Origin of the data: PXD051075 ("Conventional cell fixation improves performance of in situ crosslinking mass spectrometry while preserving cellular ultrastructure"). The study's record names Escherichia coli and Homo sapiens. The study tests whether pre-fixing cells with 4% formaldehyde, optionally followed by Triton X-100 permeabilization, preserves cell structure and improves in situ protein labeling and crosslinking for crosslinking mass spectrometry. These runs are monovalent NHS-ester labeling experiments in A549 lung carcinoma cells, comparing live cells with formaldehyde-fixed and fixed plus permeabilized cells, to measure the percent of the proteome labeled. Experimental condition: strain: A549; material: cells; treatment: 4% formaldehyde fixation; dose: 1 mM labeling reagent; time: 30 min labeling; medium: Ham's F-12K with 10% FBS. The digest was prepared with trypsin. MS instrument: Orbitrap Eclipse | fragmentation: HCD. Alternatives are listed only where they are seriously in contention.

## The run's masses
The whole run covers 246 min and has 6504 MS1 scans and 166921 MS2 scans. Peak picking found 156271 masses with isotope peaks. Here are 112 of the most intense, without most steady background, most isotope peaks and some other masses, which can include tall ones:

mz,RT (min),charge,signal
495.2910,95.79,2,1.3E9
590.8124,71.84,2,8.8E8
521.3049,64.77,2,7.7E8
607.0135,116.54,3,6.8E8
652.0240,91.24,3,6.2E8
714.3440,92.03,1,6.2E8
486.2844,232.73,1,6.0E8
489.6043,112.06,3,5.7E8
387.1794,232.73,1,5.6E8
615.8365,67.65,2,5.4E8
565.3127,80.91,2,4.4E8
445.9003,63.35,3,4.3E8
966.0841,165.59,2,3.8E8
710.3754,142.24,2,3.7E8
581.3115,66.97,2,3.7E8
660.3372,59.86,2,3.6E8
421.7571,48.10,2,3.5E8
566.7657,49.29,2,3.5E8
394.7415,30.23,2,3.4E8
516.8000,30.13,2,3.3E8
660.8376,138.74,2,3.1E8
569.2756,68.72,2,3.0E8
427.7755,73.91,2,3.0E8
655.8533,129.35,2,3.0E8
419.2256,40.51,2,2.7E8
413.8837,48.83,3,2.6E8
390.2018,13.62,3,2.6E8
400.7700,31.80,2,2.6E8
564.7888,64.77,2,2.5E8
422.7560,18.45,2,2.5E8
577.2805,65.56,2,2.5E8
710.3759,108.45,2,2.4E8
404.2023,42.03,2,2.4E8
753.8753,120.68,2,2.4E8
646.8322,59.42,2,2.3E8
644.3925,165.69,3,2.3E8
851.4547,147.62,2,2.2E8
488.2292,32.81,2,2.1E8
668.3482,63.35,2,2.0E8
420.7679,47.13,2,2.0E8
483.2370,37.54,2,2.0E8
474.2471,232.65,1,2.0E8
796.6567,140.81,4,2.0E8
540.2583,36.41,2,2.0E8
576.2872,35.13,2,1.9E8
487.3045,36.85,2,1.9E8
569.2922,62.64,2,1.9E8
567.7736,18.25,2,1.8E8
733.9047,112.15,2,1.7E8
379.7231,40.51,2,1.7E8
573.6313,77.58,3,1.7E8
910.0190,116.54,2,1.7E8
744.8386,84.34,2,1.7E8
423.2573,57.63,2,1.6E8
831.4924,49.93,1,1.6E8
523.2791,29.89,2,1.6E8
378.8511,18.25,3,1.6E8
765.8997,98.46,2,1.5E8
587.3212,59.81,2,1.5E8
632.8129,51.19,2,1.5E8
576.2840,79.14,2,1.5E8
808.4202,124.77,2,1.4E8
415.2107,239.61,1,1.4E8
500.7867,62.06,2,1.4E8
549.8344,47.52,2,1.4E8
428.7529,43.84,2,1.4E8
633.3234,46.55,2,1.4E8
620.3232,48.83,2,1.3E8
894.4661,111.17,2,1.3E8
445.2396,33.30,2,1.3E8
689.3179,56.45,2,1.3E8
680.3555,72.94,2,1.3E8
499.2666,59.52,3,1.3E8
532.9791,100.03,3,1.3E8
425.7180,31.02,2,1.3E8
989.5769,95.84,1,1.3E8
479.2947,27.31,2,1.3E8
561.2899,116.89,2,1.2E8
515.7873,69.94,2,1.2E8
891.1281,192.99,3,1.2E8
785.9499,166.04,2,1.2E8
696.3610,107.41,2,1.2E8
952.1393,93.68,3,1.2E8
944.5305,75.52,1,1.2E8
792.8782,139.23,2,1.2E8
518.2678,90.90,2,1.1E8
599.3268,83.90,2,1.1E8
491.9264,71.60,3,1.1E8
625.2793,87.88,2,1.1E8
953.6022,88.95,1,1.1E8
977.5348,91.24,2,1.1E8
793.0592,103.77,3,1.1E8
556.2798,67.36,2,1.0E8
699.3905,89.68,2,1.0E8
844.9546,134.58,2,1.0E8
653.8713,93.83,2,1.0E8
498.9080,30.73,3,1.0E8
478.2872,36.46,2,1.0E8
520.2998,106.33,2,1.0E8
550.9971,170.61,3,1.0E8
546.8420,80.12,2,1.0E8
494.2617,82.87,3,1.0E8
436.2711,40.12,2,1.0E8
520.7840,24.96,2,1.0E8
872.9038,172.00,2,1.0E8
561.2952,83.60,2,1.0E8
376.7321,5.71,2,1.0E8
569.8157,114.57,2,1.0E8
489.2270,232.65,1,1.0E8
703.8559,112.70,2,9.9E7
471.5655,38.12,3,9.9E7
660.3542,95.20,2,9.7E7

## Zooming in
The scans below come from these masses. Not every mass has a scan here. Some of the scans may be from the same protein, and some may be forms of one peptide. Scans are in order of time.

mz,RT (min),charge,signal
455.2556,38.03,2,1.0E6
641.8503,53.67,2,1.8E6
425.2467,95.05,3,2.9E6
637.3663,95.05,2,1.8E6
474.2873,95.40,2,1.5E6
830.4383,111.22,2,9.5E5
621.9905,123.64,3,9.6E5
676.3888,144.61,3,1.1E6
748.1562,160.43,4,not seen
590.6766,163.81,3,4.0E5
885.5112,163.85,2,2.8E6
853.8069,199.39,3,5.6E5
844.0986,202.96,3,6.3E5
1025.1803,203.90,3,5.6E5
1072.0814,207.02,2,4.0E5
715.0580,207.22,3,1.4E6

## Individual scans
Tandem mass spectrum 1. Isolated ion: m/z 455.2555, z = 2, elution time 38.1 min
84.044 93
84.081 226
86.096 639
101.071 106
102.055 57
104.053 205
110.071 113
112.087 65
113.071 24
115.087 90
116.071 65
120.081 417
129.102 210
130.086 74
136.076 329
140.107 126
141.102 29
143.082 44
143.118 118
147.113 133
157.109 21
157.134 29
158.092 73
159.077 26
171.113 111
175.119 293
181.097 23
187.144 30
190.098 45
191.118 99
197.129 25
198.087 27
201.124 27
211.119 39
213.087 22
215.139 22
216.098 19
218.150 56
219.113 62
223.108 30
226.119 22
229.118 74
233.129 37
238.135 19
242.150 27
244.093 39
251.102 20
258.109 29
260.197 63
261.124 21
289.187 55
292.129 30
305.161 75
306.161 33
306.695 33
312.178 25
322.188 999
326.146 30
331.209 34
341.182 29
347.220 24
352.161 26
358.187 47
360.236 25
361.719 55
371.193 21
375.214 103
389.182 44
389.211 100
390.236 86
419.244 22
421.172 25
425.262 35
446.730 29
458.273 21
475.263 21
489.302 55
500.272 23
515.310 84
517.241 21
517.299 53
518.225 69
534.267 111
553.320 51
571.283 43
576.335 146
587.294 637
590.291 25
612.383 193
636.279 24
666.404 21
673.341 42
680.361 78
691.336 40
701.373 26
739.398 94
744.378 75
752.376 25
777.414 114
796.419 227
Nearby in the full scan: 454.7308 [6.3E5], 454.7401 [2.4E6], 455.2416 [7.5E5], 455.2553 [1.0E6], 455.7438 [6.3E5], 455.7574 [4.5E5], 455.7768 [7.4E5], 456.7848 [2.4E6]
Plausible peptides:
1. LGYSVTAAK	0.99
Peaks accounted for:
84.081: imm K-NH3
86.096: imm L/I
129.102: y1-H2O
130.086: y1-NH3
136.076: imm Y
143.118: a2
147.113: y1
171.113: b2
201.124: y2-NH3
218.150: y2
289.187: y3
390.236: y4
489.302: y5
576.335: y6
739.398: y7
796.419: y8

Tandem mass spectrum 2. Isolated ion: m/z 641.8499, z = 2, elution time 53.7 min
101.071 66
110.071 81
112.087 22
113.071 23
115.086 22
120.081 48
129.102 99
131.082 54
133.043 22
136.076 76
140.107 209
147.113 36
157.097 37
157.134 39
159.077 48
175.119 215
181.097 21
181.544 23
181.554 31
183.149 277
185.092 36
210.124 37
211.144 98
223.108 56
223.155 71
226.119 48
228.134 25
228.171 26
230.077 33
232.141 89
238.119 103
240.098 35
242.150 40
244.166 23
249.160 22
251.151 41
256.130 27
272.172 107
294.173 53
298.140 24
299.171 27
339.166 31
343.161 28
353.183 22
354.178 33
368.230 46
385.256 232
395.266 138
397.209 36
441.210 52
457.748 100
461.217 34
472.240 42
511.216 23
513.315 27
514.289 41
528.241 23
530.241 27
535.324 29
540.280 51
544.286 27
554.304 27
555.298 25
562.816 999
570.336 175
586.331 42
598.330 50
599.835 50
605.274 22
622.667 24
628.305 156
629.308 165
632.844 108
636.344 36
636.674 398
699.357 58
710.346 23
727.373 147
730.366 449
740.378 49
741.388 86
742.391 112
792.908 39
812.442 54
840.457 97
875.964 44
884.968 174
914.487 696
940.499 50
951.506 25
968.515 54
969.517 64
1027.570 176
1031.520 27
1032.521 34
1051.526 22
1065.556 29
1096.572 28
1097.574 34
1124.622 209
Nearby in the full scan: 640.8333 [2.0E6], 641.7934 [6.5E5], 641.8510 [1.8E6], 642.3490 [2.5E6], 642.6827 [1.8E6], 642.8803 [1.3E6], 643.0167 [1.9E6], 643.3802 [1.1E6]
Plausible peptides:
1. GTPIK(prop)C(cam)GQPIR	0.90
Peaks accounted for:
101.071: imm Q
112.087: imm R-NH3
131.082: a2
133.043: imm C(cam)
159.077: b2
175.119: y1
183.149: PI-CO internal
211.144: PI internal
226.119: QP internal
228.134: a3
238.119: b3-H2O
256.130: b3
368.230: y3-NH3
385.256: y3
395.266: PIK(prop) internal
441.210: b8-NH3++
457.748: y7++
513.315: y4
514.289: y8++
530.241: K(prop)C(cam)GQ internal
535.324: b5-H2O
554.304: y9-NH3++
555.298: PIK(prop)C(cam) internal
562.816: y9++
570.336: y5
632.844: prec-H2O++
730.366: y6
740.378: PIK(prop)C(cam)GQ internal
914.487: y7
1027.570: y8
1124.622: y9

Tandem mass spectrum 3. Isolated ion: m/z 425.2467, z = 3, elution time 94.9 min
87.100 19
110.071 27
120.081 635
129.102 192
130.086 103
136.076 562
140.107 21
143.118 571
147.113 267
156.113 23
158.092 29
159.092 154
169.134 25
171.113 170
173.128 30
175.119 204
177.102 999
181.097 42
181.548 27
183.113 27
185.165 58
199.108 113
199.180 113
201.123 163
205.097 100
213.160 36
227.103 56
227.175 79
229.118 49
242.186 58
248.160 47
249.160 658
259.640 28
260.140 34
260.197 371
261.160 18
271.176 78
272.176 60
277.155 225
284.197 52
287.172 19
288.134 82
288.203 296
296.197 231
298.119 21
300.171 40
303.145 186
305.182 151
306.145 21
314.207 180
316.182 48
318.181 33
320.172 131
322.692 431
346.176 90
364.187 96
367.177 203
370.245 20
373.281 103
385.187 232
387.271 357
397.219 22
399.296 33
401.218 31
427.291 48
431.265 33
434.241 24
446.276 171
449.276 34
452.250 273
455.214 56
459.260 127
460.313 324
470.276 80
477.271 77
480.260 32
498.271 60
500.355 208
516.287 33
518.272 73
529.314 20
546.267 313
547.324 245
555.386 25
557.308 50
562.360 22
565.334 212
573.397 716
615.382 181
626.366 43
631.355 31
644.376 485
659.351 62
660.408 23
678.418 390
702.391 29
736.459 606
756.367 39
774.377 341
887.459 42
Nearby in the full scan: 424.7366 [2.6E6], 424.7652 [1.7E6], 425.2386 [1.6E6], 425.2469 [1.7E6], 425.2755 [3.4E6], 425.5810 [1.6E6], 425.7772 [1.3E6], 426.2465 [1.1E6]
Plausible peptides:
1. YRPELDLVLR	0.99
Peaks accounted for:
136.076: imm Y
158.092: y1-NH3
175.119: y1
271.176: y2-NH3
288.203: y2
303.145: b2-NH3
320.172: b2
370.245: y3-NH3
387.271: y3
455.214: PELD internal
500.355: y4
518.272: a4
546.267: b4
547.324: y9-NH3++
615.382: y5
631.355: a5
659.351: b5
756.367: b6-H2O
774.377: b6
887.459: b7
Probably co-isolated: GILLFGTK (2+), giving y1 147.113, b2 171.113, y2 248.160, b3 284.197, y3 305.182, y4 452.250, y5 565.334, y6 678.418

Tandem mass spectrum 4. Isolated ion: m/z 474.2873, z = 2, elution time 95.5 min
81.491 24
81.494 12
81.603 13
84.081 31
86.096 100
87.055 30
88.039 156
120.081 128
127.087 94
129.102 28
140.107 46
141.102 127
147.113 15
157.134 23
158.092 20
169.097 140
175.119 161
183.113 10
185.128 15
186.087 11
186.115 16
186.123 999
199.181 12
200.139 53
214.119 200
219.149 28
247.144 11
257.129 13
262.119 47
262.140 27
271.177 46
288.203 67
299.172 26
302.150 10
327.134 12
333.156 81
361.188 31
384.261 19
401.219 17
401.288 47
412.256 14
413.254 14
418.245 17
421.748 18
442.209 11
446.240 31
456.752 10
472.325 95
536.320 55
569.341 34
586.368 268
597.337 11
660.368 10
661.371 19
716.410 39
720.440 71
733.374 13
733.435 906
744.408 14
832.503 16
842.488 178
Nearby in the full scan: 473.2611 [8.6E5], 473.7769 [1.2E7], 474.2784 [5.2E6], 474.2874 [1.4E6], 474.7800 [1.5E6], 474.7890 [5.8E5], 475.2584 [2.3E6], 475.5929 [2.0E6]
Plausible peptides:
1. NLK(prop)TFLR	0.50
2. GLGATFILR	0.05
Peaks accounted for (best match):
86.096: imm L/I
87.055: a1
120.081: imm F
158.092: y1-NH3
175.119: y1
200.139: a2
271.177: y2-NH3
288.203: y2
384.261: a3
412.256: b3
418.245: y3-NH3
536.320: y4
660.368: b5
720.440: y5

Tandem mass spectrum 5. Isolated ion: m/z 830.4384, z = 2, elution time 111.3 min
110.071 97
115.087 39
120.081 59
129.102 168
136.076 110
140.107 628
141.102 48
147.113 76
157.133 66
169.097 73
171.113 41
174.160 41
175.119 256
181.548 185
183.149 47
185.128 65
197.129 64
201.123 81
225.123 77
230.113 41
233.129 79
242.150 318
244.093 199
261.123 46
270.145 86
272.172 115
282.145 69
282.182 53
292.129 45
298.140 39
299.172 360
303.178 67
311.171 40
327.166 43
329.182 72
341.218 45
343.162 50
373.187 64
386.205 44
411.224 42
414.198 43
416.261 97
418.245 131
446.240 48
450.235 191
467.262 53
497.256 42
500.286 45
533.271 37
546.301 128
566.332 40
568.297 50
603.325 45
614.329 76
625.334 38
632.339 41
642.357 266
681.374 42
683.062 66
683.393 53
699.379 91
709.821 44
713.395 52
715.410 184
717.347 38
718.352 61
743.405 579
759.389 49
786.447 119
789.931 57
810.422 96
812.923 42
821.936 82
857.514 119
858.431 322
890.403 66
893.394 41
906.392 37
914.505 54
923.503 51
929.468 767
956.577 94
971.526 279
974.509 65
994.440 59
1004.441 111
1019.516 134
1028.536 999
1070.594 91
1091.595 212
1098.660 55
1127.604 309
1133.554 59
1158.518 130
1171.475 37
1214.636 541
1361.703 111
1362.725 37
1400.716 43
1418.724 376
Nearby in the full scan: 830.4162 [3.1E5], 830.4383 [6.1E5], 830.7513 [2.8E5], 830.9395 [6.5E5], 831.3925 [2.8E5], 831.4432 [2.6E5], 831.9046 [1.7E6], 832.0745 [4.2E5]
Plausible peptides:
1. GK(prop)GFSVVADTPELQR	0.90
Peaks accounted for:
120.081: imm F
171.113: VA internal
175.119: y1
225.123: b2-NH3
242.150: b2
282.145: b3-NH3
292.129: GFS internal
299.172: b3
303.178: y2
416.261: y3
418.245: a4
446.240: b4
450.235: b9-H2O++
533.271: b5
614.329: b6-H2O
625.334: y5-NH3
632.339: b6
642.357: y5
713.395: b7-H2O
743.405: y6
858.431: y7
929.468: y8
1028.536: y9
1127.604: y10
1214.636: y11
1361.703: y12
1400.716: y13-H2O
1418.724: y13

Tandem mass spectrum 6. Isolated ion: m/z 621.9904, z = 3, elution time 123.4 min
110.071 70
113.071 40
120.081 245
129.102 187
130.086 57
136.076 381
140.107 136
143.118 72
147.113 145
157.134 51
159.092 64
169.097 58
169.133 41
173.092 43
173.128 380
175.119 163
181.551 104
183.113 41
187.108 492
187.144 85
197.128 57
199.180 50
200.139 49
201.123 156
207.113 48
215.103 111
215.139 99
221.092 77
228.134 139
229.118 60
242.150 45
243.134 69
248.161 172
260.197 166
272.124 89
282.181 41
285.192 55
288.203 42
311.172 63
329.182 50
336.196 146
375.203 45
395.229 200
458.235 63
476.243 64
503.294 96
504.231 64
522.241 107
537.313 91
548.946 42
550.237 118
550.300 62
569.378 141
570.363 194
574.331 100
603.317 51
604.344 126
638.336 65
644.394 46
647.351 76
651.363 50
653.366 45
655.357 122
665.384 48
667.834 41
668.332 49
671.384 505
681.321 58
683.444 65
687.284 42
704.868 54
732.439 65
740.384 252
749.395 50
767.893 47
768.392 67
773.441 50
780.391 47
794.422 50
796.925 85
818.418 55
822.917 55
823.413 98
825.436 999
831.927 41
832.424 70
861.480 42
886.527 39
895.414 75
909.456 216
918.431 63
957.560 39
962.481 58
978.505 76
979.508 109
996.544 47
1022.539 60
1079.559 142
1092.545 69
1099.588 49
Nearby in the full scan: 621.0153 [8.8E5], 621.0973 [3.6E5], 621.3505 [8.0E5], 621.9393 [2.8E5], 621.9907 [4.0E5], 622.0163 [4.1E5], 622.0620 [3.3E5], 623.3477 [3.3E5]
Plausible peptides:
1. DVGLADRFEEYPK(prop)LR	0.85
Peaks accounted for:
120.081: imm F
136.076: imm Y
175.119: y1
187.108: a2
215.103: b2
242.150: GLA internal
272.124: b3
285.192: y4++
288.203: y2
569.378: y4
647.351: y9++
704.868: y10++
732.439: y5
740.384: y11++
796.925: y12++
825.436: y13++
861.480: y6

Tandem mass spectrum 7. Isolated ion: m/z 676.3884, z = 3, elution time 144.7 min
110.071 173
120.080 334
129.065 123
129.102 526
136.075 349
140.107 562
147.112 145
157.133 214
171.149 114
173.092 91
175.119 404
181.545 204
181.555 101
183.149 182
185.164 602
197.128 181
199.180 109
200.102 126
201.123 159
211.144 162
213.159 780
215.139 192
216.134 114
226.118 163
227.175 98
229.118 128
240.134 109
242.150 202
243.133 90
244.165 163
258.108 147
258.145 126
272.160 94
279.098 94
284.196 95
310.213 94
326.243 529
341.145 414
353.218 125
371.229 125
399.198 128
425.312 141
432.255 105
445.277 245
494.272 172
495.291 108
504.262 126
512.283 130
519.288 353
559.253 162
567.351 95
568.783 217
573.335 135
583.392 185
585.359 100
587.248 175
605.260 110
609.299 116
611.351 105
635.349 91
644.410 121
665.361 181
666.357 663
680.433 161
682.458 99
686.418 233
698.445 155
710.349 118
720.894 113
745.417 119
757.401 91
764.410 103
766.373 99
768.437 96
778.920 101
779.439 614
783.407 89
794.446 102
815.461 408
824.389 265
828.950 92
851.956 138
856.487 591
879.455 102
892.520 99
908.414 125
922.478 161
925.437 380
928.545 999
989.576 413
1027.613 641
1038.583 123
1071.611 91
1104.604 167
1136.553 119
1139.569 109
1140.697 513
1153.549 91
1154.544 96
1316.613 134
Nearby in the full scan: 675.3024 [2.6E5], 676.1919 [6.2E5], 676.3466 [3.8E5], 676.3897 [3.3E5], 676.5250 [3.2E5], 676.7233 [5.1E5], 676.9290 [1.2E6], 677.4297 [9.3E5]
Plausible peptides:
1. EKLTIIPQDPILFSGSLR	0.99
Peaks accounted for:
120.080: imm F
175.119: y1
240.134: b2-H2O
258.145: b2
341.145: PQD internal
353.218: b3-H2O
371.229: b3
432.255: y4
495.291: y9++
519.288: y5
567.351: b5-H2O
585.359: b5
665.361: y12++
666.357: y6
680.433: b6-H2O
698.445: b6
779.439: y7
892.520: y8
989.576: y9
1038.583: b9
1104.604: y10
Probably co-isolated: VLLVLELQGLQK (2+), giving y1 147.112, b2 213.159, b3 326.243, b4 425.312, y4 445.277, y5 573.335, y6 686.418, y7 815.461, y8 928.545, y9 1027.613, y10 1140.697

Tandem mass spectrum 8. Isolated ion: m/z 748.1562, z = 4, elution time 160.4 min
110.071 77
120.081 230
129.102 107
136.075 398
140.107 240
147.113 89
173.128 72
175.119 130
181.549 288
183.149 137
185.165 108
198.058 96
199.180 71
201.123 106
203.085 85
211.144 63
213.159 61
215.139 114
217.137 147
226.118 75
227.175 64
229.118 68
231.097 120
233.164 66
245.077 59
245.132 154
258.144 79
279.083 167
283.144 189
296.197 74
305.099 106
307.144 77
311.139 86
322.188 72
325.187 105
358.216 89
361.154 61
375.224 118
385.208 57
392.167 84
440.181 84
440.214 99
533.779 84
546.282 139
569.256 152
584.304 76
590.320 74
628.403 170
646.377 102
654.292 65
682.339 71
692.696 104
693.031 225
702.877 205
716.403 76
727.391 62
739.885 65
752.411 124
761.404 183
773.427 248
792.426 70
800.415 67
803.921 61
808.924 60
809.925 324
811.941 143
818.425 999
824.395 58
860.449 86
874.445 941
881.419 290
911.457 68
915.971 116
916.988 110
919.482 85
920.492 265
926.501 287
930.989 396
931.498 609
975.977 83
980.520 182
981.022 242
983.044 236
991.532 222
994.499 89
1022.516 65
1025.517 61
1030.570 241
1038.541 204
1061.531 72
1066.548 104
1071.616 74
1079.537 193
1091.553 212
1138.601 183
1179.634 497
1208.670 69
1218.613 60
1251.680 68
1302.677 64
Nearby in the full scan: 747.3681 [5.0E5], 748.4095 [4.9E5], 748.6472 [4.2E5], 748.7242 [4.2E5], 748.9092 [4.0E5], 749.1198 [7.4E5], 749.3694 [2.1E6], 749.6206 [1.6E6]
Plausible peptides:
1. LLVTHSMHFLPQVDEIVVLGN(deam)GTIVEK	0.99
Peaks accounted for:
110.071: imm H
120.081: imm F
129.102: y1-H2O
147.113: y1
199.180: a2
227.175: b2
258.144: y2-H2O
325.187: PQV internal
375.224: y3
385.208: VLGN(deam) internal
440.214: PQVD internal
533.779: b9++
569.256: PQVDE internal
590.320: b10++
646.377: y6
682.339: PQVDEI internal
702.877: b12++
752.411: b13++
761.404: y7
800.415: y8-H2O
809.925: b14++
818.425: y8
874.445: b15++
919.482: b8
930.989: b16++
931.498: b16++ isotope
980.520: b17++
981.022: b17++ isotope
1030.570: y10
1066.548: b9
1179.634: b10

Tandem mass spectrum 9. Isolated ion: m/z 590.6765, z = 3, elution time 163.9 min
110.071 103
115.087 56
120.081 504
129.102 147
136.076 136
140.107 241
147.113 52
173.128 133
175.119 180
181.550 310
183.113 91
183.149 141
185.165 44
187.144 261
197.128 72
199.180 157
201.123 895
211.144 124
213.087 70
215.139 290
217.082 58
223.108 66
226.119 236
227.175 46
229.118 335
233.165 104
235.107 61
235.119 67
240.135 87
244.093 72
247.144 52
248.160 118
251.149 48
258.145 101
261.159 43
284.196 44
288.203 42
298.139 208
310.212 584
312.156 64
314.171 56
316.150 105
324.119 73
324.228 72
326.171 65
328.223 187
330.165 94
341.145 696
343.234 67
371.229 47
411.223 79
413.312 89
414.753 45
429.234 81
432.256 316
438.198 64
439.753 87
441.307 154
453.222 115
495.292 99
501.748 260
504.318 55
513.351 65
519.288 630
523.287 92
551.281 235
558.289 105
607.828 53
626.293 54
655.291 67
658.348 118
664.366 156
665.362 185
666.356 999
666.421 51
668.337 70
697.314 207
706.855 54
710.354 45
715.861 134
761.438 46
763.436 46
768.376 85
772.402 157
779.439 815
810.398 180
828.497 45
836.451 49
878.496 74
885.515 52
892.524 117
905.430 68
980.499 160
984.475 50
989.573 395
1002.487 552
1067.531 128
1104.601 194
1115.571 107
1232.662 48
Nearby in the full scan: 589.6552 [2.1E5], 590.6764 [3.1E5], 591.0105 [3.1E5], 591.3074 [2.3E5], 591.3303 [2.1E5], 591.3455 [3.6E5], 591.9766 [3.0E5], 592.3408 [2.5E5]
Relative to scan 7, the neutral mass is about 257.14 Da lighter. Recurring here: scan 7's y5, y6, y7, y8, y9, y9++, y10 and y12++. Moved by the same mass: that scan's b5 to 328.223 (b3 here), b6 to 441.307 (b4 here).
Plausible peptides:
1. LTIIPQDPILFSGSLR	0.99
Peaks accounted for:
120.081: imm F
175.119: y1
187.144: a2
197.128: b2-H2O
215.139: b2
240.135: GSL-H2O internal
258.145: GSL internal
288.203: y2
310.212: b3-H2O
324.228: IIP internal
326.171: DPI internal
328.223: b3
341.145: PQD internal
413.312: a4
432.256: y4
438.198: PQDP internal
441.307: b4
495.292: y9++
519.288: y5
551.281: PQDPI internal
607.828: y11-H2O++
664.366: PQDPIL internal
665.362: y12++
666.356: y6
666.421: b6
763.436: b7-H2O
779.439: y7
878.496: b8
885.515: prec++
892.524: y8
989.573: y9
1104.601: y10
1232.662: y11

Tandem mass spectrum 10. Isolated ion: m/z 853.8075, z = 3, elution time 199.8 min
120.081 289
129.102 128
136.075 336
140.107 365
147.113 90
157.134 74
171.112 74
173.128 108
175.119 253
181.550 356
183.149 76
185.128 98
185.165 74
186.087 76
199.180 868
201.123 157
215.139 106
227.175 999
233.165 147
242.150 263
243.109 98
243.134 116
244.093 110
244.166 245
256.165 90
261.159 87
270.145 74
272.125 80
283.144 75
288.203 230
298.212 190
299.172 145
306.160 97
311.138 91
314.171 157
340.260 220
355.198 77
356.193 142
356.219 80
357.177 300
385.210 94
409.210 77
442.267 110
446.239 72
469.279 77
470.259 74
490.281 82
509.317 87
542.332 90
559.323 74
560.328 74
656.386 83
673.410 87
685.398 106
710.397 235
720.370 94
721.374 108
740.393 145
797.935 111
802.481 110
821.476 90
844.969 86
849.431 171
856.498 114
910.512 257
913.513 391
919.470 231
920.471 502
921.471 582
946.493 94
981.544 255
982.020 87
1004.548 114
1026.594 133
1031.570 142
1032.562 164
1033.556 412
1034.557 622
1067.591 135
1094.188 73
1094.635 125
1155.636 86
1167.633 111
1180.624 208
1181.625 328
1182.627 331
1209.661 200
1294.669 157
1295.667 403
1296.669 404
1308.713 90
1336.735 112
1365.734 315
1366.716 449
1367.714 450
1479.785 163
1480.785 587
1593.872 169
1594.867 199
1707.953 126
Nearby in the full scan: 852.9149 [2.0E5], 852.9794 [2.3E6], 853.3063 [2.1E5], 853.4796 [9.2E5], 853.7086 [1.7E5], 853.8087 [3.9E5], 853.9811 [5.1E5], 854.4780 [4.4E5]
Plausible peptides:
1. ILEAAGGQIIIDGVDIASIGLHDLR	0.99
Peaks accounted for:
175.119: y1
186.087: AGG internal
199.180: a2
227.175: b2
243.109: GGQ internal
272.125: EAA internal
288.203: y2
299.172: GQI internal
314.171: LEA internal
356.193: GGQI internal
356.219: b3
385.210: LEAA internal
710.397: y6
740.393: b8
844.969: y16-H2O++
910.512: y8
981.544: y9
1031.570: y20++
1094.635: y10
1209.661: y11
1308.713: y12
1365.734: y13
1480.785: y14
1593.872: y15
1594.867: y15 isotope
Probably co-isolated: ILLANFLAQTEALMR (2+), giving y2 306.160, b3 340.260, y4 490.281, y6 720.370, y8 919.470

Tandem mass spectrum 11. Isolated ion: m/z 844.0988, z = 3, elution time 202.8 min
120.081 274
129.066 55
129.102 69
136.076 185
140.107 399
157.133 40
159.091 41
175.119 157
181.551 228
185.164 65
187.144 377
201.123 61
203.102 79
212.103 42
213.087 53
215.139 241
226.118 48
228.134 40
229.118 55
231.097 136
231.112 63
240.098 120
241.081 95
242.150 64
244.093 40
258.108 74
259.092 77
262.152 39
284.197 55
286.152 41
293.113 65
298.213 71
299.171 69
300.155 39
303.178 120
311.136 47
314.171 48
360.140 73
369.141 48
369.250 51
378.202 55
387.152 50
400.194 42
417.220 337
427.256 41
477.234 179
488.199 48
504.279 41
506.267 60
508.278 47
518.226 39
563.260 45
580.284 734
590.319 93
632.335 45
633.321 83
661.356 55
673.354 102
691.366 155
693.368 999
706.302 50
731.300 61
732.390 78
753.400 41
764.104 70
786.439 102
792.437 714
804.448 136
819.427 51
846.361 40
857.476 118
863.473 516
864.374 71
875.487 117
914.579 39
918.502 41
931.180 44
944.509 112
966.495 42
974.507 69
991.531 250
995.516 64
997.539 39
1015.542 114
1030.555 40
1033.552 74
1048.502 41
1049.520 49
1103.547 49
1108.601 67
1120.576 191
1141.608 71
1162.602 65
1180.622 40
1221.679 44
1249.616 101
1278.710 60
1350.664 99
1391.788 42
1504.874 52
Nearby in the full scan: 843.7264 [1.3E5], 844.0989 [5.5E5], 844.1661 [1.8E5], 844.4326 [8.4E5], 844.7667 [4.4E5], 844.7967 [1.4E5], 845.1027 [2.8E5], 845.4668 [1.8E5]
Plausible peptides:
1. TIYEK(prop)LASAFTEEQAVLYNQR	0.90
Peaks accounted for:
120.081: imm F
136.076: imm Y
175.119: y1
187.144: a2
203.102: TE-CO internal
213.087: TE-H2O internal
215.139: b2
231.097: TE internal
240.098: EQ-H2O internal
241.081: EE-H2O internal
258.108: EQ internal
259.092: EE internal
284.197: AVL internal
286.152: y2-NH3
293.113: YE internal
298.213: K(prop)L internal
299.171: QAV internal
303.178: y2
314.171: EK(prop) internal
360.140: TEE internal
369.141: EEQ-H2O internal
369.250: K(prop)LA internal
378.202: b3
387.152: EEQ internal
400.194: y3-NH3
417.220: y3
427.256: EK(prop)L internal
477.234: YEK(prop) internal
488.199: TEEQ internal
508.278: b9-H2O++
563.260: y4-NH3
580.284: y4
590.319: IYEK(prop) internal
632.335: b11-H2O++
673.354: b5-H2O
691.366: b5
693.368: y5
786.439: b6-H2O
792.437: y6
804.448: b6
857.476: b7-H2O
863.473: y7
875.487: b7
944.509: b8-H2O
974.507: y8-NH3
991.531: y8
1015.542: b9-H2O
1033.552: b9
1103.547: y9-NH3
1120.576: y9
1180.622: b10
1249.616: y10
1350.664: y11

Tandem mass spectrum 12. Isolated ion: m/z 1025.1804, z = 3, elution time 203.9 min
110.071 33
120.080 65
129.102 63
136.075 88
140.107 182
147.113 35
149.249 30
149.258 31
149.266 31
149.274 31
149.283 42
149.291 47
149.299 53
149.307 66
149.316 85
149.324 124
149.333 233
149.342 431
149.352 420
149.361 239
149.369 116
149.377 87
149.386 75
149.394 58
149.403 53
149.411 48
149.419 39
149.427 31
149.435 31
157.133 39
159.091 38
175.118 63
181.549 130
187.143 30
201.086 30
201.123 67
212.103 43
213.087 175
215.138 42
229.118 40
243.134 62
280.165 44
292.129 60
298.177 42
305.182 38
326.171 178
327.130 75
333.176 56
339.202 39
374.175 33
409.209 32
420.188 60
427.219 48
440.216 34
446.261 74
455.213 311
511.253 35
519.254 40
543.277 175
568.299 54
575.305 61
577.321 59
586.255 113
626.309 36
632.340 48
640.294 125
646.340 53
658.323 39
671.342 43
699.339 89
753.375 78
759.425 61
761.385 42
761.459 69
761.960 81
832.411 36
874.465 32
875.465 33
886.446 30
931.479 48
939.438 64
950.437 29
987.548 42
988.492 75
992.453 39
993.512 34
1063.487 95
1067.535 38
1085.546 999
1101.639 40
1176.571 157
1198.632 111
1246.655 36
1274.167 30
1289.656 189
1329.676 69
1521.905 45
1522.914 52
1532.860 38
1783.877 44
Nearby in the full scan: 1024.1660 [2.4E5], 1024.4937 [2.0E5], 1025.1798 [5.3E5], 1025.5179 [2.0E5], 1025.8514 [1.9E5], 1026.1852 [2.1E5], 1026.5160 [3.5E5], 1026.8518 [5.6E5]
Plausible peptides:
1. YQQVLEAC(cam)ALLPDLEMLPGGDLAEIGEK at M+1	0.99
Peaks accounted for:
129.102: y1-H2O
136.075: imm Y
147.113: y1
212.103: PGG internal
292.129: b2
326.171: LPD internal
327.130: PGGD internal
333.176: y3
374.175: LEM internal
420.188: b3
440.216: PGGDL internal
446.261: y4
455.213: PDLE internal
511.253: PGGDLA internal
519.254: b4
543.277: y11++
575.305: y5
586.255: PDLEM internal
632.340: b5
646.340: y6
699.339: PDLEML internal
759.425: y7
761.385: b6
832.411: b7
931.479: y9
988.492: y10
992.453: b8
1063.487: b9
1067.535: y11-H2O
1085.546: y11
1176.571: b10
1198.632: y12
1289.656: b11
1329.676: y13
1783.877: y17

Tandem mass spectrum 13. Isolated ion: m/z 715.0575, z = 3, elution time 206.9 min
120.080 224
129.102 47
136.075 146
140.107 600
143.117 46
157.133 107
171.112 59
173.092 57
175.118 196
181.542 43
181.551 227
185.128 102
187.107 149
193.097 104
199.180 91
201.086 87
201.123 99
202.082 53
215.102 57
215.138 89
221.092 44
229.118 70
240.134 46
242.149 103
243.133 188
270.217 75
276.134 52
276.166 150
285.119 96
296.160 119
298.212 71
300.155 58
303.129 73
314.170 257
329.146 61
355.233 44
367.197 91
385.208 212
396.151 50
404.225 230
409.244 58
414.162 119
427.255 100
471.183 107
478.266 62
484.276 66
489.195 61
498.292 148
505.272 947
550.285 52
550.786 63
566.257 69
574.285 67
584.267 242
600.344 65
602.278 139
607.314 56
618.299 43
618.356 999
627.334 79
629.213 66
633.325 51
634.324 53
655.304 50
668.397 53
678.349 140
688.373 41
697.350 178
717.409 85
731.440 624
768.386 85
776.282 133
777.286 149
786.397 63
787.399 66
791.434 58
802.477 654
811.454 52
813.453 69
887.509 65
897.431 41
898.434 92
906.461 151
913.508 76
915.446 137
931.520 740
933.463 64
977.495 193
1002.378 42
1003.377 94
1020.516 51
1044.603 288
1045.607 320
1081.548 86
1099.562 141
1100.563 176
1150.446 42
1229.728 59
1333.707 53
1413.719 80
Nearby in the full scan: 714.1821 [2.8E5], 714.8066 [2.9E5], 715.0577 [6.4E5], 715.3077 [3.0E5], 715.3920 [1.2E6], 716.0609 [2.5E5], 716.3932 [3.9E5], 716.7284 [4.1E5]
Plausible peptides:
1. SGGTEGLLAEK(prop)LEALITQTR	0.90
Peaks accounted for:
143.117: GL-CO internal
157.133: LA-CO internal
171.112: GL internal
173.092: AE-CO internal
175.118: y1
185.128: LA internal
201.086: AE internal
202.082: b3
215.138: IT internal
243.133: LE internal
270.217: K(prop)L-CO internal
276.166: y2
285.119: b4-H2O
296.160: EK(prop)-H2O internal
298.212: K(prop)L internal
300.155: EGL internal
303.129: b4
314.170: EK(prop) internal
355.233: GLLA internal
367.197: AEK(prop)-H2O internal
385.208: AEK(prop) internal
404.225: y3
409.244: EK(prop)L-H2O internal
414.162: b5-H2O
427.255: EK(prop)L internal
471.183: b6-H2O
489.195: b6
498.292: LAEK(prop) internal
505.272: y4
550.285: b11++
550.786: b11++ isotope
574.285: a7
584.267: b7-H2O
600.344: y5-H2O
602.278: b7
618.356: y5
697.350: b8-H2O
731.440: y6
768.386: b9-H2O
786.397: b9
802.477: y7
897.431: b10-H2O
913.508: y8-H2O
915.446: b10
931.520: y8
1044.603: y9
1045.607: y9 isotope
1081.548: b11-H2O
1099.562: b11
1100.563: b11 isotope

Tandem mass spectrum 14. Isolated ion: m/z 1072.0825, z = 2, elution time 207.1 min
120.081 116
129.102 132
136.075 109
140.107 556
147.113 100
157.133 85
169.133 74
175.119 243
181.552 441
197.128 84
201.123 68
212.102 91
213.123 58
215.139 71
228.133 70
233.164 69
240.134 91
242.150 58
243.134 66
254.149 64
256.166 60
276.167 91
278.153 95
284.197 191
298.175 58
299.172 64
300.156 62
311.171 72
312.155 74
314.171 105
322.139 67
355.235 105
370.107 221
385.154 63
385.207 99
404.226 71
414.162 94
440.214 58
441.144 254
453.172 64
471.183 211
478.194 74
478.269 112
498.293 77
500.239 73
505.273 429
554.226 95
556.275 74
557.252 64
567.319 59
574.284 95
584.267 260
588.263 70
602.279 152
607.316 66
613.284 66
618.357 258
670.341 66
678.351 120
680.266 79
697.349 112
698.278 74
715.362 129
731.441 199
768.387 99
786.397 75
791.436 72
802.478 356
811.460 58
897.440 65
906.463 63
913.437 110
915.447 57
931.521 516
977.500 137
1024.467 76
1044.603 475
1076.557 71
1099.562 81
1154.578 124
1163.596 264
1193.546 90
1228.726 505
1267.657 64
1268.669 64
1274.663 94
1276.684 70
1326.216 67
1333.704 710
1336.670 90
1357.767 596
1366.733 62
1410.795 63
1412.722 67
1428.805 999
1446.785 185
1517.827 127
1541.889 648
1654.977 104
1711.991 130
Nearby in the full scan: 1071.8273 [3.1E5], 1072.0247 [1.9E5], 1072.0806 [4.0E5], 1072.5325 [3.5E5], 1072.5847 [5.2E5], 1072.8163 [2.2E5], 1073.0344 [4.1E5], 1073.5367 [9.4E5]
Same neutral mass as scan 13, in a different charge state and at about the same time. The peaks in common include that scan's y2, y3, y4, y5, y6, y7, y8 and y9.
Plausible peptides:
1. SGGTEGLLAEK(prop)LEALITQTR	0.90
Peaks accounted for:
175.119: y1
197.128: IT-H2O internal
215.139: IT internal
243.134: LE internal
276.167: y2
284.197: GLL internal
300.156: EGL internal
314.171: EK(prop) internal
355.235: GLLA internal
385.207: AEK(prop) internal
404.226: y3
414.162: b5-H2O
471.183: b6-H2O
498.293: LAEK(prop) internal
505.273: y4
574.284: a7
584.267: b7-H2O
602.279: b7
618.357: y5
697.349: b8-H2O
715.362: b8
731.441: y6
768.387: b9-H2O
786.397: b9
802.478: y7
915.447: b10
931.521: y8
1044.603: y9
1099.562: b11
1228.726: y10
1357.767: y11
1410.795: y12-H2O
1412.722: b14
1428.805: y12
1541.889: y13
1654.977: y14
1711.991: y15

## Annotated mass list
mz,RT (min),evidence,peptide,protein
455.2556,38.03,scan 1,LGYSVTAAK,SFXN3
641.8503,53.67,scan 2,GTPIK(prop)C(cam)GQPIR,SDF2
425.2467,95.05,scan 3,YRPELDLVLR,ABCC2
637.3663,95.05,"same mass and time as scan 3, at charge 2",YRPELDLVLR,ABCC2
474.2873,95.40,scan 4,NLK(prop)TFLR (uncertain),"ABCC2, if the peptide is right"
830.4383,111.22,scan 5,GK(prop)GFSVVADTPELQR,LASP1
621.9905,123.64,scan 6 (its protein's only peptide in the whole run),DVGLADRFEEYPK(prop)LR,METTL14 (rests on one peptide)
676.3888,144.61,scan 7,EKLTIIPQDPILFSGSLR,ABCC2
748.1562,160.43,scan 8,LLVTHSMHFLPQVDEIVVLGN(deam)GTIVEK,ABCC2
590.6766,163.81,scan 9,LTIIPQDPILFSGSLR,ABCC2
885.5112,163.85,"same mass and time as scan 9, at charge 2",LTIIPQDPILFSGSLR,ABCC2
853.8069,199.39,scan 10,ILEAAGGQIIIDGVDIASIGLHDLR,ABCC2
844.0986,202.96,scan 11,TIYEK(prop)LASAFTEEQAVLYNQR,SRP68
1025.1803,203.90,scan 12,YQQVLEAC(cam)ALLPDLEMLPGGDLAEIGEK at M+1,ABCC2
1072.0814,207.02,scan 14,SGGTEGLLAEK(prop)LEALITQTR,SRP68
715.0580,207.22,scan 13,SGGTEGLLAEK(prop)LEALITQTR,SRP68

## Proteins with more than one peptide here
- Scans 3, 7, 8, 9, 10 and 12: 6 peptides of ATP-binding cassette sub-family C member 2 (ABCC2, Q92887). These scans cover residues 730-757, 816-842, 1309-1318 and 1350-1392 of its 1545 residues. Scan 4 may belong here too.
- Scans 11, 13 and 14: 2 peptides of Signal recognition particle subunit SRP68 (SRP68, Q9UHB9). These scans cover residues 216-236 and 267-286 of its 627 residues.